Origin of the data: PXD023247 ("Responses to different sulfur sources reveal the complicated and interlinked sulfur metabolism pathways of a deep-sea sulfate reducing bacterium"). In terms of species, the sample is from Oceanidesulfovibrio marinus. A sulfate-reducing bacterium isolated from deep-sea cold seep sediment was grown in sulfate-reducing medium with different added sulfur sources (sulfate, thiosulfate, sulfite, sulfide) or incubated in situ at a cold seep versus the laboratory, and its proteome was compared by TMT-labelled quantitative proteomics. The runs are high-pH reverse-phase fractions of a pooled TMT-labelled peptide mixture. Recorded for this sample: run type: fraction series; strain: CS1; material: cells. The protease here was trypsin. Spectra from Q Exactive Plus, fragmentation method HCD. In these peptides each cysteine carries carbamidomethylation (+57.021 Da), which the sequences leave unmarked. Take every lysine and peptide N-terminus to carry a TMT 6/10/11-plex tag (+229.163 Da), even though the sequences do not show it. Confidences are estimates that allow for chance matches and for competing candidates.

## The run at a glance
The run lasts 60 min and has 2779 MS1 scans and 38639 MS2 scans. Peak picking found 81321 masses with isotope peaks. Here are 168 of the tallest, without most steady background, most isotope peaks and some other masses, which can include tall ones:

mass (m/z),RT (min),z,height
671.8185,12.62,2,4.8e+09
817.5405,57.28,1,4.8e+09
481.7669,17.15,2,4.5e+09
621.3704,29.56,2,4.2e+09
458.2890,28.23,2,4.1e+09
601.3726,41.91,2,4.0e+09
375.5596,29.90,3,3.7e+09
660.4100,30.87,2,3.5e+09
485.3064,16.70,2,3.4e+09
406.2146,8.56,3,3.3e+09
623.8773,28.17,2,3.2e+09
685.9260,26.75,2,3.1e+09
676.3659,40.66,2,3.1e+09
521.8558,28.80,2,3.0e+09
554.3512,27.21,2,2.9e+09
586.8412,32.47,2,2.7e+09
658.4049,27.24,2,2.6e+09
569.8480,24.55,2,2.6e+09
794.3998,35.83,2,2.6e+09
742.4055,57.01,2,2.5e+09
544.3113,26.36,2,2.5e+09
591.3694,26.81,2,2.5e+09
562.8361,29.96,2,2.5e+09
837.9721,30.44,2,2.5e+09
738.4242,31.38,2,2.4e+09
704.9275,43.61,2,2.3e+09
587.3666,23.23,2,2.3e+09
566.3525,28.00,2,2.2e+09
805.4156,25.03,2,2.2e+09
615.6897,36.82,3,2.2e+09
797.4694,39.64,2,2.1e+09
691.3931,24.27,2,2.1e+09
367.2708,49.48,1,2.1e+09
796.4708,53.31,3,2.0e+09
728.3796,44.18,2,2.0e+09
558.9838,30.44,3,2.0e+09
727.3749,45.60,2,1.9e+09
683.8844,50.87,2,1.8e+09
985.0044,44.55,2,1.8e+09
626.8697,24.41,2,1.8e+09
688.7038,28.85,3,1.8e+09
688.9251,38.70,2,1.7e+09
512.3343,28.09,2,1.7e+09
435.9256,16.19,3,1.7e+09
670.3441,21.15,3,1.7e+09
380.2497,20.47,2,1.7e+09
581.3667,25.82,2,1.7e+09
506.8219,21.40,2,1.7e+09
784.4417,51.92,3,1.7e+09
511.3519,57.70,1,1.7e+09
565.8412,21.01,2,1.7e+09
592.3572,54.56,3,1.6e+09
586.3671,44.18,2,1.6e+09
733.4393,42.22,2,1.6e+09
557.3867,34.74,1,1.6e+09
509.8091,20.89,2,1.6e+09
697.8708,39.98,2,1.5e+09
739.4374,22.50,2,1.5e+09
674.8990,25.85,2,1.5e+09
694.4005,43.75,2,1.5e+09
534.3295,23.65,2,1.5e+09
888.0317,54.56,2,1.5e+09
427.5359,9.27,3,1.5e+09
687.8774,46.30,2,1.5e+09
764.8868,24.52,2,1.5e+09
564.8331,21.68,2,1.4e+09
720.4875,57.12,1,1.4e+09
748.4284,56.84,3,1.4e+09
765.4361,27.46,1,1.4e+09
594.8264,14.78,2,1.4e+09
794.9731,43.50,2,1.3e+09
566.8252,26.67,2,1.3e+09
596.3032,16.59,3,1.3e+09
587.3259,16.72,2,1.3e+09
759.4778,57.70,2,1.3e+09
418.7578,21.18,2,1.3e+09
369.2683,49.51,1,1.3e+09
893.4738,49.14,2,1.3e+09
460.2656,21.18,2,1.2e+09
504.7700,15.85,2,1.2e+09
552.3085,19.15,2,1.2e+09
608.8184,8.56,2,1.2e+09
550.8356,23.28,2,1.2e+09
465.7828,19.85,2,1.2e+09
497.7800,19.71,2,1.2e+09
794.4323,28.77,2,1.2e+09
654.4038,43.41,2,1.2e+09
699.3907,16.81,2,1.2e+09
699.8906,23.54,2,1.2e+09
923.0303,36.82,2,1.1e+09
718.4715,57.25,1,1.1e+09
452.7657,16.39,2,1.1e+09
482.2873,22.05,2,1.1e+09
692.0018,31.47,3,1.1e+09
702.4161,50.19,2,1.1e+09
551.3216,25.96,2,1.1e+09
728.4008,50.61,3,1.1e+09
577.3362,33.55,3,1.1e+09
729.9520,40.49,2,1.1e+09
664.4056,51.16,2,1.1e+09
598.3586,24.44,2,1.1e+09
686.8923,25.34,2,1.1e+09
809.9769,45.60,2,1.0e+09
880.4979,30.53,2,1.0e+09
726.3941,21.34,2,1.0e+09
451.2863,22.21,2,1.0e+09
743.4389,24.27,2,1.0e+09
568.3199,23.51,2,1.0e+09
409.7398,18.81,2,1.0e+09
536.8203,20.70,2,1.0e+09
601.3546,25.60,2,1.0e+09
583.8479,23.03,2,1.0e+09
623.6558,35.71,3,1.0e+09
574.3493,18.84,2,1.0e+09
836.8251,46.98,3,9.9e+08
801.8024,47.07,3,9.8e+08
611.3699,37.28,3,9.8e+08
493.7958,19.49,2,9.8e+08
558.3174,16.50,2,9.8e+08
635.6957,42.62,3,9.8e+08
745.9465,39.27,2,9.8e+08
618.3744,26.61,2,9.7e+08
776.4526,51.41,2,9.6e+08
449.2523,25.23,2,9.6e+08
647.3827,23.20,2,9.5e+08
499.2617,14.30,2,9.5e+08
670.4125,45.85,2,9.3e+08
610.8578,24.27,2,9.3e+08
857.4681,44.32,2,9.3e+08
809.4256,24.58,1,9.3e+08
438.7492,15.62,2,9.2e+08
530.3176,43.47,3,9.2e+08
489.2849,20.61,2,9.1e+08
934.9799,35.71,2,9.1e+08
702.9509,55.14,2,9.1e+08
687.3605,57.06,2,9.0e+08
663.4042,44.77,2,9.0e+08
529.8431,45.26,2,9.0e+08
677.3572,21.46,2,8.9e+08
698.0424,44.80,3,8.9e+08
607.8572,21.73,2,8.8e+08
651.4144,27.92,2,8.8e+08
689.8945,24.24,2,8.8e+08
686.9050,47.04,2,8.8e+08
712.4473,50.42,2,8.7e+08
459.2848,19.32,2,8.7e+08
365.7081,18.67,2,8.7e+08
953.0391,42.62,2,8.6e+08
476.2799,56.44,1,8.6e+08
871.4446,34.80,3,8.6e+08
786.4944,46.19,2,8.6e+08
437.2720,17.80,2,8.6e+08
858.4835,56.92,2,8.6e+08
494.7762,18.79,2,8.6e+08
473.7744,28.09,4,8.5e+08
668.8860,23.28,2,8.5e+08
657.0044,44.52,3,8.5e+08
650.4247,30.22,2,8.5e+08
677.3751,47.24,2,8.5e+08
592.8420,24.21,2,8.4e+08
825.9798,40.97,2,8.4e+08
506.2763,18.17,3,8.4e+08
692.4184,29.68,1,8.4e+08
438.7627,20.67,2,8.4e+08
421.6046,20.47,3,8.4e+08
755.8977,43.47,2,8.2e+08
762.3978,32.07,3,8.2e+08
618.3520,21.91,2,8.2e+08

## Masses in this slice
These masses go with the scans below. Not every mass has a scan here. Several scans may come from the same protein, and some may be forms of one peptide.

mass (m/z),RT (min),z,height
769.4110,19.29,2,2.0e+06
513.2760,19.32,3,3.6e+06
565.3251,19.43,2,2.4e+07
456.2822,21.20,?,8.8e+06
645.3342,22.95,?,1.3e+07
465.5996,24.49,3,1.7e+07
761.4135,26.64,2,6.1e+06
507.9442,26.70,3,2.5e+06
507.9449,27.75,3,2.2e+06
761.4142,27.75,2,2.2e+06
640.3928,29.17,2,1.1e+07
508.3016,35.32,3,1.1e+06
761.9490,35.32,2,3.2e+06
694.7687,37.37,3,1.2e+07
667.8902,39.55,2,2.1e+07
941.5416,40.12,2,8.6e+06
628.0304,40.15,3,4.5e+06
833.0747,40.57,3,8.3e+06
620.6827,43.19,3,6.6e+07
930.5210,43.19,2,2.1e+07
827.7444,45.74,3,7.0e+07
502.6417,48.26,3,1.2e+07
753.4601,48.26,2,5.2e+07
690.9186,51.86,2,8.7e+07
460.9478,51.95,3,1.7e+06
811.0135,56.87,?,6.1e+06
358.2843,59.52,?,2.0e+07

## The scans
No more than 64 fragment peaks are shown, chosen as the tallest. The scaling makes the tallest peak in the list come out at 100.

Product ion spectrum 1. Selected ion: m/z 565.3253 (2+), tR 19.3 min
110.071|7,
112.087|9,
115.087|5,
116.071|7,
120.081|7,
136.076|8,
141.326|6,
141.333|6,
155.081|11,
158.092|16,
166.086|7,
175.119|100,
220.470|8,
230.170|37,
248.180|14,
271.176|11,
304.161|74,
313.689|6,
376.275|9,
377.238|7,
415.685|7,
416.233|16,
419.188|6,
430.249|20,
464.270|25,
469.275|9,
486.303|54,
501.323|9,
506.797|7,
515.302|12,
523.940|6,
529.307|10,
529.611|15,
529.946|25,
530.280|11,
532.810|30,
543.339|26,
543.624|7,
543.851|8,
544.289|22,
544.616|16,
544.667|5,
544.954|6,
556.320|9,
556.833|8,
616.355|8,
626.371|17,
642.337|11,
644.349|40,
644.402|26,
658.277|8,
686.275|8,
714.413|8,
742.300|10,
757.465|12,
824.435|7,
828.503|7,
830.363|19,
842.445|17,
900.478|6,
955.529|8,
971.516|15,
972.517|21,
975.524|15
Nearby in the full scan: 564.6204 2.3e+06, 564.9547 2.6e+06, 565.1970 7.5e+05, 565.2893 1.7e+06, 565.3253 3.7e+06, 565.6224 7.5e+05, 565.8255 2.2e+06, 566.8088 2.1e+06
Peak assignments: 112.087 = immonium R-NH3, 158.092 = y1-NH3, 175.119 = y1, 230.170 = whole tag, 271.176 = y2-NH3, 416.233 = b2, 469.275 = y4-NH3, 486.303 = y4, 515.302 = b3, 556.320 = precursor-H2O^2, 644.349 = b4, 714.413 = y6, 824.435 = b6-H2O, 842.445 = b6, 955.529 = b7
Shortlist:
1. GEVEPTLR	95%

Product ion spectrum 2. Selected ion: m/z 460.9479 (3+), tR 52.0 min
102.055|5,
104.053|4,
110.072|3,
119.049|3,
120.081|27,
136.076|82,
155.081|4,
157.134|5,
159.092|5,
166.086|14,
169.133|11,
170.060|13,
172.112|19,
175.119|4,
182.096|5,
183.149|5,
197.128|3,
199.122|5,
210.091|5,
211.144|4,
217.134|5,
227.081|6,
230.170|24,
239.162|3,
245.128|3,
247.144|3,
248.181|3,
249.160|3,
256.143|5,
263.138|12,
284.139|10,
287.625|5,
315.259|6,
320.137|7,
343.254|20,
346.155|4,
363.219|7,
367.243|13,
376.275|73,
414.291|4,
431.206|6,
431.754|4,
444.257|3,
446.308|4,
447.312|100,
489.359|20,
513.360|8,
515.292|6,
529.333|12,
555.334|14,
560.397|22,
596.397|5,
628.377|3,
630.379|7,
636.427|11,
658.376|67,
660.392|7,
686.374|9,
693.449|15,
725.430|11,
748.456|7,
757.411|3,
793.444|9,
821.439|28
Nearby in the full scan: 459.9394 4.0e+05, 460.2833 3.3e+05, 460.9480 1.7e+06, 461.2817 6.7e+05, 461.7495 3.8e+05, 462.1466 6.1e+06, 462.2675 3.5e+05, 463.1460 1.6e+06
Peak assignments: 102.055 = immonium E, 136.076 = immonium Y, 159.092 = immonium W, 230.170 = whole tag, 315.259 = a1, 343.254 = b1, 376.275 = y1, 447.312 = y2, 529.333 = b2, 560.397 = y3, 630.379 = a3, 658.376 = b3, 793.444 = a4, 821.439 = b4
Shortlist:
1. LWEYLAK	99%

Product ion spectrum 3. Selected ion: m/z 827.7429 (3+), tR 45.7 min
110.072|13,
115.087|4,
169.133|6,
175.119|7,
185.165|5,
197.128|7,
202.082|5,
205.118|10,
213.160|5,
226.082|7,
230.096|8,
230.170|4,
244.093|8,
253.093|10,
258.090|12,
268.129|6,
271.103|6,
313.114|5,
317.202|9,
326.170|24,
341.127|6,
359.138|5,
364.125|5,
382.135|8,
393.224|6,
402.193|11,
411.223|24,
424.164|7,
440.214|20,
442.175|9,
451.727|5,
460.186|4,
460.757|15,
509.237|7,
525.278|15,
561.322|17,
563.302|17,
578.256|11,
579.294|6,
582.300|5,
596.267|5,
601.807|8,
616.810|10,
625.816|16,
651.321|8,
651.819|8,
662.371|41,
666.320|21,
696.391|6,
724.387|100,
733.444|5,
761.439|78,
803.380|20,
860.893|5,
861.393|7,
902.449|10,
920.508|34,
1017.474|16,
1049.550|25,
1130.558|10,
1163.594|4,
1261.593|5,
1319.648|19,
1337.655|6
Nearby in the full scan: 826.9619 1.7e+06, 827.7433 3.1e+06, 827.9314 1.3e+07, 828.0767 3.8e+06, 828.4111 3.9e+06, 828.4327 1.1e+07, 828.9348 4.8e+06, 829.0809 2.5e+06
Peak assignments: 110.072 = immonium H, 175.119 = y1, 230.170 = whole tag, 341.127 = int(PCT-H2O), 359.138 = int(PCT), 393.224 = y3, 402.193 = y7^2, 451.727 = y8^2, 460.186 = int(PCTT), 509.237 = y9^2, 563.302 = b3, 579.294 = y5, 662.371 = b4, 666.320 = y6, 733.444 = a5, 761.439 = b5, 803.380 = y7, 860.893 = y15^2, 861.393 = y15^2 13C, 902.449 = y8, 1017.474 = y9, 1130.558 = y10, 1261.593 = y11
Shortlist:
1. GFEVVPCTTMLDVHSGEAFR	99%

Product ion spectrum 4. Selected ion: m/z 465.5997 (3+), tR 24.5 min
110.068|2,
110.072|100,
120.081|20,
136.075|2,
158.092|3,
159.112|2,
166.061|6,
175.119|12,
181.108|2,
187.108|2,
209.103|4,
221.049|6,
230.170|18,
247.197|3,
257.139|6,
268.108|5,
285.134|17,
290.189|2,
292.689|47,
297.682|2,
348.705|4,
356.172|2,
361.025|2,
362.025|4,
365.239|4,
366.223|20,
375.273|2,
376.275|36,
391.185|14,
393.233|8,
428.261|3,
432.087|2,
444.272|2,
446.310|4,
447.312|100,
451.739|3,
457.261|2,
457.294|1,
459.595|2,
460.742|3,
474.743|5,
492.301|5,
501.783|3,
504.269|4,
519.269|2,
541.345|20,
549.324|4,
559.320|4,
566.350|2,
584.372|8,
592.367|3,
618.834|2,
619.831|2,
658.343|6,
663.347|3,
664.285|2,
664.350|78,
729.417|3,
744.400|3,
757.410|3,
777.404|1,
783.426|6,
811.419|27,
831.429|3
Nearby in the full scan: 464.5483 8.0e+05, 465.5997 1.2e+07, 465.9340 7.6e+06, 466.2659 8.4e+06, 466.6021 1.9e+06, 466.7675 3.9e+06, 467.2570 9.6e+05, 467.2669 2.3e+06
Peak assignments: 110.072 = immonium H, 120.081 = immonium F, 136.075 = immonium Y, 181.108 = int(HA-CO), 209.103 = int(HA), 230.170 = whole tag, 257.139 = int(FH-CO), 285.134 = int(FH), 292.689 = y3^2, 356.172 = int(FHA), 365.239 = a1, 366.223 = y4^2, 376.275 = y1, 393.233 = b1, 447.312 = y2, 459.595 = precursor-H2O^3, 474.743 = b6^2, 492.301 = b2, 501.783 = y7^2, 549.324 = b3, 584.372 = y3, 664.350 = b4, 783.426 = a5, 811.419 = b5
Shortlist:
1. YVGDFHAK	99%

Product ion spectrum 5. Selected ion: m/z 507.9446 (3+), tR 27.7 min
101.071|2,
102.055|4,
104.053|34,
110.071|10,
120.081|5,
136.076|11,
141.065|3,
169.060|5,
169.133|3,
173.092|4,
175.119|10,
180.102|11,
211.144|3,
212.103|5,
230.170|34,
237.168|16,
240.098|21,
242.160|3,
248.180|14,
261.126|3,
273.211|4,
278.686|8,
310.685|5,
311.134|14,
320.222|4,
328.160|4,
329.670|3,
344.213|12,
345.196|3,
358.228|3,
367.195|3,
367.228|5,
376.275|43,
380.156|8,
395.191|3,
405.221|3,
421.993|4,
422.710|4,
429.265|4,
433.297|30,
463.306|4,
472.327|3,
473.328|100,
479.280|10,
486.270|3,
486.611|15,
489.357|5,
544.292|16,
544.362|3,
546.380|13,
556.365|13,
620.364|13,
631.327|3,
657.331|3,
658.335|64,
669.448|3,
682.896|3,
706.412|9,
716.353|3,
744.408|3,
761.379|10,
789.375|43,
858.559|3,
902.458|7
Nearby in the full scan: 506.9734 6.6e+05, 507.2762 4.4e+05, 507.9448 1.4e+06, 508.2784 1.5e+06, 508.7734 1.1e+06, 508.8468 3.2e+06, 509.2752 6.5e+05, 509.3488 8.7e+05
Peak assignments: 104.053 = immonium M, 230.170 = whole tag, 237.168 = y2^2, 261.126 = int(LM[Oxidation]), 278.686 = y3-CH4SO^2, 310.685 = y3^2, 358.228 = b2, 367.228 = y4^2, 376.275 = y1, 429.265 = b3, 473.328 = y2, 486.611 = precursor-CH4SO^3, 544.292 = b4, 556.365 = y3-CH4SO, 620.364 = y3, 658.335 = b5, 669.448 = y4-CH4SO, 761.379 = a6, 789.375 = b6, 902.458 = b7
Shortlist:
1. GAADNMLM[Oxidation]PK	99%

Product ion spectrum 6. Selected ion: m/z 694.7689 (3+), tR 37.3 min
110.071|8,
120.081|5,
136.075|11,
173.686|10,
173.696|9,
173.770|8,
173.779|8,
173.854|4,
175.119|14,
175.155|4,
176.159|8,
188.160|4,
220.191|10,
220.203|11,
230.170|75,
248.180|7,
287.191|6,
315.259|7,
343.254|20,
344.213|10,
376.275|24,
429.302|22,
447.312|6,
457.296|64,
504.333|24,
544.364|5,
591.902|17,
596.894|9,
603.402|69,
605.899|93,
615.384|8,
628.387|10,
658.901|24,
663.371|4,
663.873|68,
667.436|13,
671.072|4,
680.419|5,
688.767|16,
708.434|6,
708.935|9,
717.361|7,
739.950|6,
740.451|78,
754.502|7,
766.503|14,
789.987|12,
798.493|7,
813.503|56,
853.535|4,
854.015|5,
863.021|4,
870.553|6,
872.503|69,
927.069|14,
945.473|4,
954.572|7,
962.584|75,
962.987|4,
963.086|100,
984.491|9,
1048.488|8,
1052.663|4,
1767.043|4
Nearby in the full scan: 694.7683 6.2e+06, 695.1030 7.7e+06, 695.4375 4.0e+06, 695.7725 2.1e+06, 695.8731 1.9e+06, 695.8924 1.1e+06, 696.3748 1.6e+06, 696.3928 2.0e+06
Peak assignments: 230.170 = whole tag, 287.191 = b1, 344.213 = b2, 376.275 = y1, 429.302 = a3, 447.312 = y2, 457.296 = b3, 504.333 = y3, 544.364 = int(VSK), 596.894 = b8-H2O^2, 603.402 = y4, 605.899 = b8^2, 615.384 = y8^2, 658.901 = y9^2, 667.436 = b5, 688.767 = precursor-H2O^3, 708.434 = y10^2, 708.935 = y10^2 13C, 740.451 = b11^2, 754.502 = int(PLVSK), 766.503 = b6, 789.987 = b12^2, 813.503 = y12^2, 853.535 = b7, 854.015 = b14^2, 872.503 = y7
Shortlist:
1. GGLPLVSKPGDVGAK	99%

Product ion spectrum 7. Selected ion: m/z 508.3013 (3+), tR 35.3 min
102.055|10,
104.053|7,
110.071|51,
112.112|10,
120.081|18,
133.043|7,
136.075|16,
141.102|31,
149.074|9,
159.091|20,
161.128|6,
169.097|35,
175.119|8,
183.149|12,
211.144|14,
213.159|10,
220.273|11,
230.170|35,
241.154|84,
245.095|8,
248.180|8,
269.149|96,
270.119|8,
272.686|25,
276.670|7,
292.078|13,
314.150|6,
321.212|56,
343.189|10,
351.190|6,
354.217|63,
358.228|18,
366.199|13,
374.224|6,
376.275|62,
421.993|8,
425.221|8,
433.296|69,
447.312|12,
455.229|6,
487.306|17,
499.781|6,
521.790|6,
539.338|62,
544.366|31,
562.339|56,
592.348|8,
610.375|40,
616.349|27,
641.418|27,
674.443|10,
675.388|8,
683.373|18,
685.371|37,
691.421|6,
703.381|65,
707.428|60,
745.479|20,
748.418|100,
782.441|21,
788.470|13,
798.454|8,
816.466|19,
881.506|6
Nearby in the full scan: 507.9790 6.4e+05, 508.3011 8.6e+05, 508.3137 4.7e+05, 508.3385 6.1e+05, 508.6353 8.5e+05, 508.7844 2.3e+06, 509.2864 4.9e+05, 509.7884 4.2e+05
Peak assignments: 102.055 = immonium E, 136.075 = immonium Y, 230.170 = whole tag, 354.217 = y4^2, 374.224 = b2, 376.275 = y1, 487.306 = b3, 539.338 = y2, 610.375 = y3, 616.349 = b4, 675.388 = a5, 685.371 = b5-H2O, 703.381 = b5, 707.428 = y4, 788.470 = a6, 798.454 = b6-H2O, 816.466 = b6
Shortlist:
1. SGLESLPAYK	99%
Looks chimeric with: QPPMVVPPAK, charge 3, m/z 507.98; its peaks: 447.312 = y2, 544.366 = y3, 641.418 = y4, 683.373 = b4, 782.441 = b5, 881.506 = b6

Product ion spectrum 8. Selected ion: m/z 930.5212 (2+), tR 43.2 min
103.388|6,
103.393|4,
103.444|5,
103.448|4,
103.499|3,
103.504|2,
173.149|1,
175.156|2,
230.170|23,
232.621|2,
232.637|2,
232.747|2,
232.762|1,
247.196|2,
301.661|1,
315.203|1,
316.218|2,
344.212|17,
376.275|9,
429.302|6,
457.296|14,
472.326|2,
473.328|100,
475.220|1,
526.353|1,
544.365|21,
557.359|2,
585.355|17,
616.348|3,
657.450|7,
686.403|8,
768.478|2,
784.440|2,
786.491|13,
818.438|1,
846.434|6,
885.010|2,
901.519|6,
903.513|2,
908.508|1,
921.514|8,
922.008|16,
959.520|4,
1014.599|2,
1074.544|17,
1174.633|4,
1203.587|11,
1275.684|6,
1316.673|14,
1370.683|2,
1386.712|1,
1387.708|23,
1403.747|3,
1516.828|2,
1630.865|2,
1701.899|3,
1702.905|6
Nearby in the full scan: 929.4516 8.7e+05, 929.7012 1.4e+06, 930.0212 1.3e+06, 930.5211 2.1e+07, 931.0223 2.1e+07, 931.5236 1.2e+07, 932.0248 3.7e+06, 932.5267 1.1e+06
Peak assignments: 230.170 = whole tag, 316.218 = a1, 344.212 = b1, 376.275 = y1, 429.302 = a2, 457.296 = b2, 473.328 = y2, 526.353 = y3-H2O, 544.365 = y3, 557.359 = a3, 585.355 = b3, 657.450 = y4, 686.403 = b4, 768.478 = y5-H2O, 786.491 = y5, 818.438 = a5, 846.434 = b5, 901.519 = y6, 921.514 = precursor-H2O^2, 922.008 = precursor-NH3^2, 959.520 = b6, 1014.599 = y7, 1074.544 = b7, 1174.633 = y8, 1203.587 = b8, 1275.684 = y9, 1316.673 = b9, 1370.683 = b10-NH3, 1386.712 = y10-NH3, 1387.708 = b10, 1403.747 = y10, 1516.828 = y11
Shortlist:
1. NLQTCLDELAPK	99%

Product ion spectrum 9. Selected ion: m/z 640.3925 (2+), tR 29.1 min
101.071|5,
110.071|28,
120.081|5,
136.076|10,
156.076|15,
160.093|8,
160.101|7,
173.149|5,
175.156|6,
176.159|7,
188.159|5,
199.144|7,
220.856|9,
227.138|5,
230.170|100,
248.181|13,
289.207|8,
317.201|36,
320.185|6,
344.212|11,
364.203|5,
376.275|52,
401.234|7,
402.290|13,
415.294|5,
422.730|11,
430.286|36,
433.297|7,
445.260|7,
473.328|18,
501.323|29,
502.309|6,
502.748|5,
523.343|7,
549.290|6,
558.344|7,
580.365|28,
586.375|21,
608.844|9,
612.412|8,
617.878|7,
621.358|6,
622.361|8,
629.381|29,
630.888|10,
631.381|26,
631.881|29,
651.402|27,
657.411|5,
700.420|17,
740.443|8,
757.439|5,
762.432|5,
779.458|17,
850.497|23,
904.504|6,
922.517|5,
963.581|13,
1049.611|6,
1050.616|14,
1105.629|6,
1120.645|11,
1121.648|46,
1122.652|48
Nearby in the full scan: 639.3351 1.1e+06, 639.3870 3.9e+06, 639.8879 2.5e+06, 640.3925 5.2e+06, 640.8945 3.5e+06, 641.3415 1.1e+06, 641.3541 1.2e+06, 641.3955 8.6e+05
Peak assignments: 101.071 = immonium Q, 120.081 = immonium F, 230.170 = whole tag, 289.207 = a1, 317.201 = b1, 376.275 = y1, 402.290 = a2, 430.286 = b2, 473.328 = a3, 501.323 = b3, 523.343 = y2, 580.365 = y3, 629.381 = b4, 631.381 = precursor-H2O^2, 631.881 = precursor-NH3^2, 651.402 = y4, 700.420 = b5, 757.439 = b6, 762.432 = y5-NH3, 779.458 = y5, 850.497 = y6, 904.504 = b7, 963.581 = y7
Shortlist:
1. SIAQAGFK	99%

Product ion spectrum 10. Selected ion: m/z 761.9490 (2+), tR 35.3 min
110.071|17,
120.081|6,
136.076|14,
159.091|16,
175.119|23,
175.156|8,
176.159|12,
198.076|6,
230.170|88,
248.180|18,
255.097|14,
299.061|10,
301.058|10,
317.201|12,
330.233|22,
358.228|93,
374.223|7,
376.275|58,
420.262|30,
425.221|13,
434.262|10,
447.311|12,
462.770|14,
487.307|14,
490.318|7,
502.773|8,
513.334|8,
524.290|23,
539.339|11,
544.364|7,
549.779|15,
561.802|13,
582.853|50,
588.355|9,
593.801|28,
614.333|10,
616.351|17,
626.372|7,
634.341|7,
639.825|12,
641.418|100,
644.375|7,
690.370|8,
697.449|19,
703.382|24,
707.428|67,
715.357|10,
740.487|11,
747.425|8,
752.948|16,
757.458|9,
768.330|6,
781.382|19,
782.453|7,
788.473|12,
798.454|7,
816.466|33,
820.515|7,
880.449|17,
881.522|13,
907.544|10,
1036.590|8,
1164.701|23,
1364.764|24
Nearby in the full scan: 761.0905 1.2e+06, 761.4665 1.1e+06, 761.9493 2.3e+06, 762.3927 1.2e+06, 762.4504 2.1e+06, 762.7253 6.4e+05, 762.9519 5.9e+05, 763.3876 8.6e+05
The same neutral mass as scan 7, in a different charge state and at about the same time. Recurring here: that scan's b2, b3, b4, b5, b6, y1, y2 and y4.
Peak assignments: 136.076 = immonium Y, 230.170 = whole tag, 317.201 = b1, 374.223 = b2, 376.275 = y1, 487.307 = b3, 539.339 = y2, 588.355 = a4, 616.351 = b4, 703.382 = b5, 707.428 = y4, 752.948 = precursor-H2O^2, 788.473 = a6, 798.454 = b6-H2O, 816.466 = b6, 820.515 = y5, 907.544 = y6, 1036.590 = y7
Shortlist:
1. SGLESLPAYK	99%
Looks chimeric with: QPPMVVPPAK, charge 2, m/z 761.47; its peaks: 447.311 = y2, 544.364 = y3, 641.418 = y4, 740.487 = y5, 1164.701 = y9

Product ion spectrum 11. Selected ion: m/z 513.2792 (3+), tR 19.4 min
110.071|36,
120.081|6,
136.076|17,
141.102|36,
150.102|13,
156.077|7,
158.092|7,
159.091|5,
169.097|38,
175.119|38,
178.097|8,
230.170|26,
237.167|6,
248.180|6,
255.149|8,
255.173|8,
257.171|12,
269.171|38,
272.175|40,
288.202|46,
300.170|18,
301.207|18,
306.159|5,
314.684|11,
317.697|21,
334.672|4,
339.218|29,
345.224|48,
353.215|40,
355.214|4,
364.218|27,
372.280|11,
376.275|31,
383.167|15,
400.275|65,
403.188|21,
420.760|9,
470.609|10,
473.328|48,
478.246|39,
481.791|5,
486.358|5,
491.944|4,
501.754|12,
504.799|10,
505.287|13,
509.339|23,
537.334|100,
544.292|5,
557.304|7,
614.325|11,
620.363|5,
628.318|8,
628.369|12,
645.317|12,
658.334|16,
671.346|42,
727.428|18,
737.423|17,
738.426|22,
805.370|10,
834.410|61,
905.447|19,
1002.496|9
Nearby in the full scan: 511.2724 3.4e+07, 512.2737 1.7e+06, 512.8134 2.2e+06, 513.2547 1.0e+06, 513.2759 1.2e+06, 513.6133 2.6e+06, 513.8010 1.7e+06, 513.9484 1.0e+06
Compared with scan 5, the neutral mass is about 16.00 Da heavier. The peaks in common include that scan's b4, b5, y1, y2, y2^2 and y3. Moved by the same mass: scan 5's b6 to 805.370.
Peak assignments: 230.170 = whole tag, 237.167 = y2^2, 376.275 = y1, 473.328 = y2, 491.944 = precursor-CH4SO^3, 544.292 = b4, 620.363 = y3, 658.334 = b5, 805.370 = b6
Shortlist:
1. GAADNM[Oxidation]LM[Oxidation]PK	90%

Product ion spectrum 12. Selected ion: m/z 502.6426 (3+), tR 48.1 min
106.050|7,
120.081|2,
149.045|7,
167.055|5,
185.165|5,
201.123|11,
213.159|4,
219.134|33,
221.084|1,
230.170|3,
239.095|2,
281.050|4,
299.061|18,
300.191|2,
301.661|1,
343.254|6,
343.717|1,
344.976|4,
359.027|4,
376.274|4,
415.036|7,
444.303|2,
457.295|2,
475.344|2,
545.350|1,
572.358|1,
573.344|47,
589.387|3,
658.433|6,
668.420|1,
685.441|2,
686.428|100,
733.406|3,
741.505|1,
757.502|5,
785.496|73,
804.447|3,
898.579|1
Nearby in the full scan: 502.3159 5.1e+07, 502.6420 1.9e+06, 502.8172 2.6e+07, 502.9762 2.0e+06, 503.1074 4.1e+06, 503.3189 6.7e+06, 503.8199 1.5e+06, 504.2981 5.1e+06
Peak assignments: 120.081 = immonium F, 230.170 = whole tag, 376.274 = y1, 457.295 = b2, 475.344 = y2, 572.358 = y3-NH3, 573.344 = y8-NH3^2, 589.387 = y3, 685.441 = y4-NH3, 733.406 = b4, 804.447 = b5
Shortlist:
1. NIFEAINVK	98%

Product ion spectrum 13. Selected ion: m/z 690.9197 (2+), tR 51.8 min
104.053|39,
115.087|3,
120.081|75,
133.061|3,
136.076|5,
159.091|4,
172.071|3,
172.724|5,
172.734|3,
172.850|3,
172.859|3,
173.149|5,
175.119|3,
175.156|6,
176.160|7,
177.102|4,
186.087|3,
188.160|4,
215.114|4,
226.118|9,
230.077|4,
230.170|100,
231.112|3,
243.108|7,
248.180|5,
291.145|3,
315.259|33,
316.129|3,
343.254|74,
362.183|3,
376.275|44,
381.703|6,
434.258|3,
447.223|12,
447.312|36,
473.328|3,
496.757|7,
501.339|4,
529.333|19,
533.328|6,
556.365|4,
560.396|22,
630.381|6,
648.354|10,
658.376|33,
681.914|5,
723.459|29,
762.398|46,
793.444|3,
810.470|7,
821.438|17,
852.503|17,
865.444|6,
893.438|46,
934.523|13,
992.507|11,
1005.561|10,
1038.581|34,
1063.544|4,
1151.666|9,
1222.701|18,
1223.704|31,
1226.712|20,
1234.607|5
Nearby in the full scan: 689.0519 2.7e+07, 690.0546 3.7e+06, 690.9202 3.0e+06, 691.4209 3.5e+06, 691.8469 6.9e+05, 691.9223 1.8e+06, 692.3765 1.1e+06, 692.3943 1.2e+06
The same neutral mass as scan 2, in a different charge state and at about the same time. Recurring here: that scan's b1, b2, b3, b4, y1, y2 and y3.
Peak assignments: 136.076 = immonium Y, 159.091 = immonium W, 230.170 = whole tag, 315.259 = a1, 316.129 = int(WE), 343.254 = b1, 376.275 = y1, 447.312 = y2, 501.339 = a2, 529.333 = b2, 560.396 = y3, 630.381 = a3, 658.376 = b3, 681.914 = precursor-H2O^2, 723.459 = y4, 793.444 = a4, 821.438 = b4, 852.503 = y5, 934.523 = b5, 1005.561 = b6, 1038.581 = y6
Shortlist:
1. LWEYLAK	99%

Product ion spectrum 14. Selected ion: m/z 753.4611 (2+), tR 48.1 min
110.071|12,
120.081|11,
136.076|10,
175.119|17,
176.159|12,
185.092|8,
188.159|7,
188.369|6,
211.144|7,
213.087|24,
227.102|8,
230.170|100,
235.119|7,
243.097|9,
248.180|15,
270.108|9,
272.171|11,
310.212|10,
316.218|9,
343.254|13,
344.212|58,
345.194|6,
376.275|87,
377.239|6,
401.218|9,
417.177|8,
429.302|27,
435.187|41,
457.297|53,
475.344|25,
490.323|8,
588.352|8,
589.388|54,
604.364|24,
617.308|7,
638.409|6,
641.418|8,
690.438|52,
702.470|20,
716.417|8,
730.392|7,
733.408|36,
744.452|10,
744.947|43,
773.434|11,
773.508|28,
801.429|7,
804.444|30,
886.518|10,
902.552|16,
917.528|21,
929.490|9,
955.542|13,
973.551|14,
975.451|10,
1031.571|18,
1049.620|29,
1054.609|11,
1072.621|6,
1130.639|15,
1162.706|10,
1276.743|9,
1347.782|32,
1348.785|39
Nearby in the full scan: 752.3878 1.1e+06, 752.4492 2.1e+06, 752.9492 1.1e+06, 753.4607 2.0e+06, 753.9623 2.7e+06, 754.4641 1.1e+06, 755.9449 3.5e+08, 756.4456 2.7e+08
The same neutral mass as scan 12, in a different charge state and at about the same time. Recurring here: scan 12's b2, b4, b5, y1, y2 and y3.
Peak assignments: 120.081 = immonium F, 230.170 = whole tag, 316.218 = a1, 344.212 = b1, 376.275 = y1, 429.302 = a2, 457.297 = b2, 475.344 = y2, 589.388 = y3, 604.364 = b3, 702.470 = y4, 733.408 = b4, 744.452 = precursor-H2O^2, 744.947 = precursor-NH3^2, 773.508 = y5, 804.444 = b5, 902.552 = y6, 917.528 = b6, 1031.571 = b7, 1049.620 = y7, 1130.639 = b8, 1162.706 = y8
Shortlist:
1. NIFEAINVK	99%

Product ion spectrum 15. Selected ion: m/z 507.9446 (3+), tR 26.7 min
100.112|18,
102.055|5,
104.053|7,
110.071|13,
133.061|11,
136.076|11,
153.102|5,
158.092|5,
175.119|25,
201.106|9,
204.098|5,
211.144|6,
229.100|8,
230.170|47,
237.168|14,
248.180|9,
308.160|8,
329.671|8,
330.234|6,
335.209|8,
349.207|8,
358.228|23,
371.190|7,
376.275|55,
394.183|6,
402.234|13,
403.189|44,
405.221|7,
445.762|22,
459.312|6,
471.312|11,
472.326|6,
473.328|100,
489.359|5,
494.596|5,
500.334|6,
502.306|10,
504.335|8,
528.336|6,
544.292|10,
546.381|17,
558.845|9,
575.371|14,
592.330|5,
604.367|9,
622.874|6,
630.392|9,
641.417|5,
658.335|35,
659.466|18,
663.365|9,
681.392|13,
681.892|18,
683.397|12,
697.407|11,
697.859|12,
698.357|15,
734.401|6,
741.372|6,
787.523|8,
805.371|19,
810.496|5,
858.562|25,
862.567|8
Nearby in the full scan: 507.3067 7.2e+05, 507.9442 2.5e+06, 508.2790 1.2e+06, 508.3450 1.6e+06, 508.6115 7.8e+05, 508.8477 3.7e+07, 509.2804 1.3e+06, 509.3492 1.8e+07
The same precursor as scan 5. A modification may sit on another residue here, which would move the fragments between the two sites. Recurring here: scan 5's b2, b4, b5, y1, y2 and y2^2.
Peak assignments: 104.053 = immonium M, 230.170 = whole tag, 237.168 = y2^2, 330.234 = a2, 358.228 = b2, 376.275 = y1, 473.328 = y2, 544.292 = b4, 604.367 = y3, 658.335 = b5, 741.372 = b6-CH4SO, 805.371 = b6
Shortlist:
1. GAADNM[Oxidation]LMPK	99%

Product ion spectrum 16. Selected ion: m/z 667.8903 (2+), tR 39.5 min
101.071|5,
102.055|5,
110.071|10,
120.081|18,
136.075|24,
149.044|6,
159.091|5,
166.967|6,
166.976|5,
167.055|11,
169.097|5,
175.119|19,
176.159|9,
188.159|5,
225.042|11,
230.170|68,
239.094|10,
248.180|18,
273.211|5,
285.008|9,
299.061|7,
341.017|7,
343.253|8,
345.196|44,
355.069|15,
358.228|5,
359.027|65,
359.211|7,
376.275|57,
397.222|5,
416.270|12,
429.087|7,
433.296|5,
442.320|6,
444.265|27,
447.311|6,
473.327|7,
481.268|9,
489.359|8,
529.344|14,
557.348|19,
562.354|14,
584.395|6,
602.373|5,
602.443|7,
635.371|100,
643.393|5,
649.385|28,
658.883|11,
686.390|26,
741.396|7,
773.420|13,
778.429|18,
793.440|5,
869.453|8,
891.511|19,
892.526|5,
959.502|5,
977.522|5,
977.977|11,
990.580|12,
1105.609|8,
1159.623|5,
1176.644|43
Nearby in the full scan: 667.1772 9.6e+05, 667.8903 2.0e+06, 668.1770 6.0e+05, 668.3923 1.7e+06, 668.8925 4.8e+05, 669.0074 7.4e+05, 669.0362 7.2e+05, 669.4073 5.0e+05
Peak assignments: 102.055 = immonium E, 159.091 = immonium W, 230.170 = whole tag, 345.196 = b1, 376.275 = y1, 416.270 = a2, 444.265 = b2, 557.348 = b3, 562.354 = y2, 649.385 = y3, 658.883 = precursor-H2O^2, 686.390 = b4, 773.420 = b5, 778.429 = y4, 891.511 = y5, 959.502 = b6, 990.580 = y6
Shortlist:
1. DVLESWK	99%

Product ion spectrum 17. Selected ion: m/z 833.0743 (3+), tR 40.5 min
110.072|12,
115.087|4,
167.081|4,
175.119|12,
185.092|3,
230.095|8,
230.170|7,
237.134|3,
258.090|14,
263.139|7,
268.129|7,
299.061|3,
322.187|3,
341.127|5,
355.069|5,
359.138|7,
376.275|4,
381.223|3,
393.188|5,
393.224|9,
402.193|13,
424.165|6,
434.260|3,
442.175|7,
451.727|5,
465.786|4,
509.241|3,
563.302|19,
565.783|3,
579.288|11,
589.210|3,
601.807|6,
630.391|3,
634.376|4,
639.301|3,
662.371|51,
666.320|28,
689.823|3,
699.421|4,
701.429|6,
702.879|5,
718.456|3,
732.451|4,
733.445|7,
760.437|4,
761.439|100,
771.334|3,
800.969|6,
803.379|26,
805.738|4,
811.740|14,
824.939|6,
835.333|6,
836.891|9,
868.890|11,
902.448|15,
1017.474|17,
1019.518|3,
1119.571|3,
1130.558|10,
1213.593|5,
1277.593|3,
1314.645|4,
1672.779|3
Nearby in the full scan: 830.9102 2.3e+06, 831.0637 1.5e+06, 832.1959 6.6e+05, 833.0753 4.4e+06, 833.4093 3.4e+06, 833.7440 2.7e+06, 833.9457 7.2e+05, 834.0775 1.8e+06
Compared with scan 3, the neutral mass is about 15.99 Da heavier. The peaks in common include scan 3's y6, y7, y7^2, y8, y8^2, y9, y9^2 and y10. Moved by the same mass, divided by the ion's charge: that scan's y11 to 1277.593, y15^2 to 868.890.
Peak assignments: 110.072 = immonium H, 175.119 = y1, 230.095 = int(PC-CO), 230.170 = whole tag, 237.134 = int(VH), 258.090 = int(PC), 322.187 = y2, 341.127 = int(PCT-H2O), 359.138 = int(PCT), 393.188 = y7-H2O^2, 393.224 = y3, 402.193 = y7^2, 434.260 = b2, 451.727 = y8^2, 509.241 = y9^2, 563.302 = b3, 565.783 = y10^2, 579.288 = y5, 634.376 = a4, 639.301 = y11^2, 662.371 = b4, 666.320 = y6, 689.823 = y12^2, 733.445 = a5, 761.439 = b5, 803.379 = y7, 811.740 = precursor-CH4SO^3, 836.891 = y15-CH4SO^2, 868.890 = y15^2, 902.448 = y8, 1017.474 = y9, 1119.571 = b8, 1130.558 = y10, 1213.593 = y11-CH4SO, 1277.593 = y11, 1314.645 = y12-CH4SO, 1672.779 = y15-CH4SO
Shortlist:
1. GFEVVPCTTM[Oxidation]LDVHSGEAFR	99%

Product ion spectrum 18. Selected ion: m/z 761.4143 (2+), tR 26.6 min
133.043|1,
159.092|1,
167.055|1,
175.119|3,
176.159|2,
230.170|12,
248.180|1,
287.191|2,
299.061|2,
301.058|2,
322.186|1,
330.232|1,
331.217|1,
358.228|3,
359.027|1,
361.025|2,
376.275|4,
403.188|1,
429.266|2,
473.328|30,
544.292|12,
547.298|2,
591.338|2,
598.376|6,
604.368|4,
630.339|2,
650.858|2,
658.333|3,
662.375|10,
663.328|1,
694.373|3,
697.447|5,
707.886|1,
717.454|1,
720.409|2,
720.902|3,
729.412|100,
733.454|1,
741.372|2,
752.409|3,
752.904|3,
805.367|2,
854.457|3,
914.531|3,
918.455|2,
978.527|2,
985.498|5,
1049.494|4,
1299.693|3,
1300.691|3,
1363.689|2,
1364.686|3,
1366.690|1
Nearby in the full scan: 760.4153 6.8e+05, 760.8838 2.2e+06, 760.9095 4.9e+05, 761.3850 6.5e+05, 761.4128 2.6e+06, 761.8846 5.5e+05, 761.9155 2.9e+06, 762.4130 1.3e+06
The same neutral mass as scan 5, at another charge. A modification may sit on another residue here, which would move the fragments between the two sites. The peaks in common include scan 5's b2, b3, b4, b5, y1 and y2.
Peak assignments: 230.170 = whole tag, 287.191 = b1, 330.232 = a2, 358.228 = b2, 376.275 = y1, 429.266 = b3, 473.328 = y2, 544.292 = b4, 604.368 = y3, 630.339 = a5, 658.333 = b5, 717.454 = y4, 729.412 = precursor-CH4SO^2, 741.372 = b6-CH4SO, 752.409 = precursor-H2O^2, 752.904 = precursor-NH3^2, 805.367 = b6, 854.457 = b7-CH4SO, 914.531 = y6-CH4SO, 918.455 = b7, 978.527 = y6, 985.498 = b8-CH4SO, 1049.494 = b8
Shortlist:
1. GAADNM[Oxidation]LMPK	99%

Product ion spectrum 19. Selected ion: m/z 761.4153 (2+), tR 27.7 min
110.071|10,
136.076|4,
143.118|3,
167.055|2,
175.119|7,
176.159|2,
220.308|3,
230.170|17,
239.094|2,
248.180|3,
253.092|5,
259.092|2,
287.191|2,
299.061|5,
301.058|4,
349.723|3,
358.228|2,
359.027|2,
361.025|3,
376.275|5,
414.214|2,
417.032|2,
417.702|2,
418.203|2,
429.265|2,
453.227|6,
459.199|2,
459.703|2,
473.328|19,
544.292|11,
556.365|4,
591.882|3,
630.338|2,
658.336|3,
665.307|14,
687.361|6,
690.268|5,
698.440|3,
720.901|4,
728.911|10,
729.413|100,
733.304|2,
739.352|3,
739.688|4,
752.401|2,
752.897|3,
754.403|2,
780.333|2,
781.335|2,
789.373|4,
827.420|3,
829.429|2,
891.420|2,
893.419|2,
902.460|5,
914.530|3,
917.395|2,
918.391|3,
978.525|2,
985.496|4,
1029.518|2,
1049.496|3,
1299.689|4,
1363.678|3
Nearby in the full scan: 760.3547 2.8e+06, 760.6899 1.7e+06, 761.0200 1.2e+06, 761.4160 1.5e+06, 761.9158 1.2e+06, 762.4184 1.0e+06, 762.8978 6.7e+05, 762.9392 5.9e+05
Same precursor as scan 18. A modification may sit on another residue here, which would move the fragments between the two sites. The peaks in common include that scan's b2, b3, b4, b5, b8, y1, y2 and y6.
Peak assignments: 230.170 = whole tag, 287.191 = b1, 358.228 = b2, 376.275 = y1, 429.265 = b3, 473.328 = y2, 544.292 = b4, 556.365 = y3-CH4SO, 630.338 = a5, 658.336 = b5, 729.413 = precursor-CH4SO^2, 752.401 = precursor-H2O^2, 752.897 = precursor-NH3^2, 789.373 = b6, 902.460 = b7, 914.530 = y6-CH4SO, 978.525 = y6, 985.496 = b8-CH4SO, 1049.496 = b8
Shortlist:
1. GAADNMLM[Oxidation]PK	99%

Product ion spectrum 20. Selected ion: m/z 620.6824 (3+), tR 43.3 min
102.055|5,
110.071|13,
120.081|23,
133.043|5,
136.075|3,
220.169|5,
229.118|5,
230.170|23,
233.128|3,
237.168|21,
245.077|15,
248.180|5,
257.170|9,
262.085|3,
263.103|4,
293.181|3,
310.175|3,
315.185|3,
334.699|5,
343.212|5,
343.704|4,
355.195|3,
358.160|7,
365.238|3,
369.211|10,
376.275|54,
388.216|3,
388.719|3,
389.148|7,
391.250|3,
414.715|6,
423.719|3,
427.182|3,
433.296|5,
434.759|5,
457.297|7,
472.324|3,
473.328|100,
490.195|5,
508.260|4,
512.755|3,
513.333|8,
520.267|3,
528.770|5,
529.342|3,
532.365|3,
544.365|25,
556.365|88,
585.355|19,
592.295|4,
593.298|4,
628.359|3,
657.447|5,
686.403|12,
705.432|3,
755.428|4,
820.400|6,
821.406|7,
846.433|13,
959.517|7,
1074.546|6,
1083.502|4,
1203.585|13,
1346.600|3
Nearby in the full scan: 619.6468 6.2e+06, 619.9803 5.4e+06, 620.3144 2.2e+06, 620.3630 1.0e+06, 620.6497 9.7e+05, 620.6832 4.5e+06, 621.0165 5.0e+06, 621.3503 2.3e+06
Same neutral mass as scan 8, at another charge and at about the same time. Shared peaks include that scan's b5, b6, b7, b8, y1, y2, y3 and y4.
Peak assignments: 102.055 = immonium E, 133.043 = immonium C(cam), 229.118 = int(LD), 230.170 = whole tag, 237.168 = y2^2, 245.077 = int(DE), 262.085 = int(TC), 358.160 = int(LDE), 376.275 = y1, 389.148 = int(CLD), 457.297 = b2, 473.328 = y2, 490.195 = int(TCLD), 544.365 = y3, 585.355 = b3, 657.447 = y4, 686.403 = b4, 846.433 = b5, 959.517 = b6, 1074.546 = b7, 1203.585 = b8
Shortlist:
1. NLQTCLDELAPK	99%

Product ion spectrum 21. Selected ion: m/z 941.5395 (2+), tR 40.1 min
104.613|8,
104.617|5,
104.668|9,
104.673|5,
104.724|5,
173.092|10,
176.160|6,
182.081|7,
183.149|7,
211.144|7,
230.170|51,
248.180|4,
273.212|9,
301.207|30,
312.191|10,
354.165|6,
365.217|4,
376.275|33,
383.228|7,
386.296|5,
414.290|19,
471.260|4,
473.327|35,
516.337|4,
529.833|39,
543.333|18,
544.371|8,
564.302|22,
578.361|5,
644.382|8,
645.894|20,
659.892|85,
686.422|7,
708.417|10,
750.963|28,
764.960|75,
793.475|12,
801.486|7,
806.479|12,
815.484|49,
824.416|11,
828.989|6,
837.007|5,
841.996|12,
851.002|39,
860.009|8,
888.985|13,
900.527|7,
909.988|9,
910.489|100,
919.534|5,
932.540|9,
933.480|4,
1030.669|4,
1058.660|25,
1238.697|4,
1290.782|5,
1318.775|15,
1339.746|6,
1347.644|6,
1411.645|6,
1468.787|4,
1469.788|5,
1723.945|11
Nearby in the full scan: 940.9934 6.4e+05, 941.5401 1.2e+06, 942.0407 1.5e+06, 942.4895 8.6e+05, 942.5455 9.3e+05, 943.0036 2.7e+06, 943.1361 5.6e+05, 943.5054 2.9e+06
Peak assignments: 173.092 = int(TA), 182.081 = y1, 183.149 = int(PI-CO), 211.144 = int(PI), 230.170 = whole tag, 273.212 = a1, 301.207 = b1, 312.191 = int(PIT), 354.165 = y3, 383.228 = int(PITA), 386.296 = a2, 414.290 = b2, 471.260 = int(PYPI), 516.337 = int(TGK), 529.833 = b6^2, 543.333 = b3, 564.302 = y5, 578.361 = b7^2, 644.382 = b4, 659.892 = b8^2, 708.417 = b9^2, 764.960 = b10^2, 806.479 = b11-H2O^2, 815.484 = b11^2, 824.416 = y7, 841.996 = b12-H2O^2, 851.002 = b12^2, 932.540 = precursor-H2O^2, 1030.669 = a6, 1058.660 = b6, 1238.697 = y9, 1290.782 = a8, 1318.775 = b8, 1339.746 = y10, 1468.787 = y11, 1469.788 = y11 13C
Shortlist:
1. AIETGKPYPITAY	99%

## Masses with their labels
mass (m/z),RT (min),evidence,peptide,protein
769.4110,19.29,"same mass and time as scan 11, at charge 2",GAADNM[Oxidation]LM[Oxidation]PK,Thiosulfate reductase (A0ABX6NEI8)
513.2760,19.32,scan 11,GAADNM[Oxidation]LM[Oxidation]PK,Thiosulfate reductase (A0ABX6NEI8)
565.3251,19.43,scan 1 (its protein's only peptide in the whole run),GEVEPTLR,Glycosyltransferase (A0A6P1ZIT0) (rests on one peptide)
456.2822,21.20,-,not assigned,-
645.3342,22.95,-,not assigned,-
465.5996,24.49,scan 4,YVGDFHAK,ABC transporter substrate-binding protein (A0A6P1ZPN6)
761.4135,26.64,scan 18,GAADNM[Oxidation]LMPK,Thiosulfate reductase (A0ABX6NEI8)
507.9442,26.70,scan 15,GAADNM[Oxidation]LMPK,Thiosulfate reductase (A0ABX6NEI8)
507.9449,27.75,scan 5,GAADNMLM[Oxidation]PK,Thiosulfate reductase (A0ABX6NEI8)
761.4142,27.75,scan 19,GAADNMLM[Oxidation]PK,Thiosulfate reductase (A0ABX6NEI8)
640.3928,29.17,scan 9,SIAQAGFK,ABC transporter substrate-binding protein (A0A6P1ZPN6)
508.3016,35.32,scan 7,SGLESLPAYK,Thiosulfate reductase (A0ABX6NEI8)
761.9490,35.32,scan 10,SGLESLPAYK,Thiosulfate reductase (A0ABX6NEI8)
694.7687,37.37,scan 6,GGLPLVSKPGDVGAK,Thiosulfate reductase (A0ABX6NEI8)
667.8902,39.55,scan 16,DVLESWK,Thiosulfate reductase (A0ABX6NEI8)
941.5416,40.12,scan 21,AIETGKPYPITAY,Thiosulfate reductase (A0ABX6NEI8)
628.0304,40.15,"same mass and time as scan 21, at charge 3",AIETGKPYPITAY,Thiosulfate reductase (A0ABX6NEI8)
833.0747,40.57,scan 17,GFEVVPCTTM[Oxidation]LDVHSGEAFR,ABC transporter substrate-binding protein (A0A6P1ZPN6)
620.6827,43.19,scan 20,NLQTCLDELAPK,ABC transporter substrate-binding protein (A0A6P1ZPN6)
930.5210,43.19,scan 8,NLQTCLDELAPK,ABC transporter substrate-binding protein (A0A6P1ZPN6)
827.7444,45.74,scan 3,GFEVVPCTTMLDVHSGEAFR,ABC transporter substrate-binding protein (A0A6P1ZPN6)
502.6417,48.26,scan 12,NIFEAINVK,Thiosulfate reductase (A0ABX6NEI8)
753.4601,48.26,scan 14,NIFEAINVK,Thiosulfate reductase (A0ABX6NEI8)
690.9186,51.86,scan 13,LWEYLAK,ABC transporter substrate-binding protein (A0A6P1ZPN6)
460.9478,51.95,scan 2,LWEYLAK,ABC transporter substrate-binding protein (A0A6P1ZPN6)
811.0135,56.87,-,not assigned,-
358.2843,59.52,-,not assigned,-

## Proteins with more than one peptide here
- Scans 2, 3, 4, 8, 9, 13, 17 and 20: 5 peptides of ABC transporter substrate-binding protein (DQK91_00805, A0A6P1ZPN6). These scans cover residues 93-99, 240-271 and 318-333 of its 393 residues.
- Scans 5, 6, 7, 10, 11, 12, 14, 15, 16, 18, 19 and 21: 6 peptides of Thiosulfate reductase (E8L03_06385, A0ABX6NEI8). These scans cover residues 172-180, 324-338, 380-392, 408-414, 553-562 and 664-673 of its 699 residues.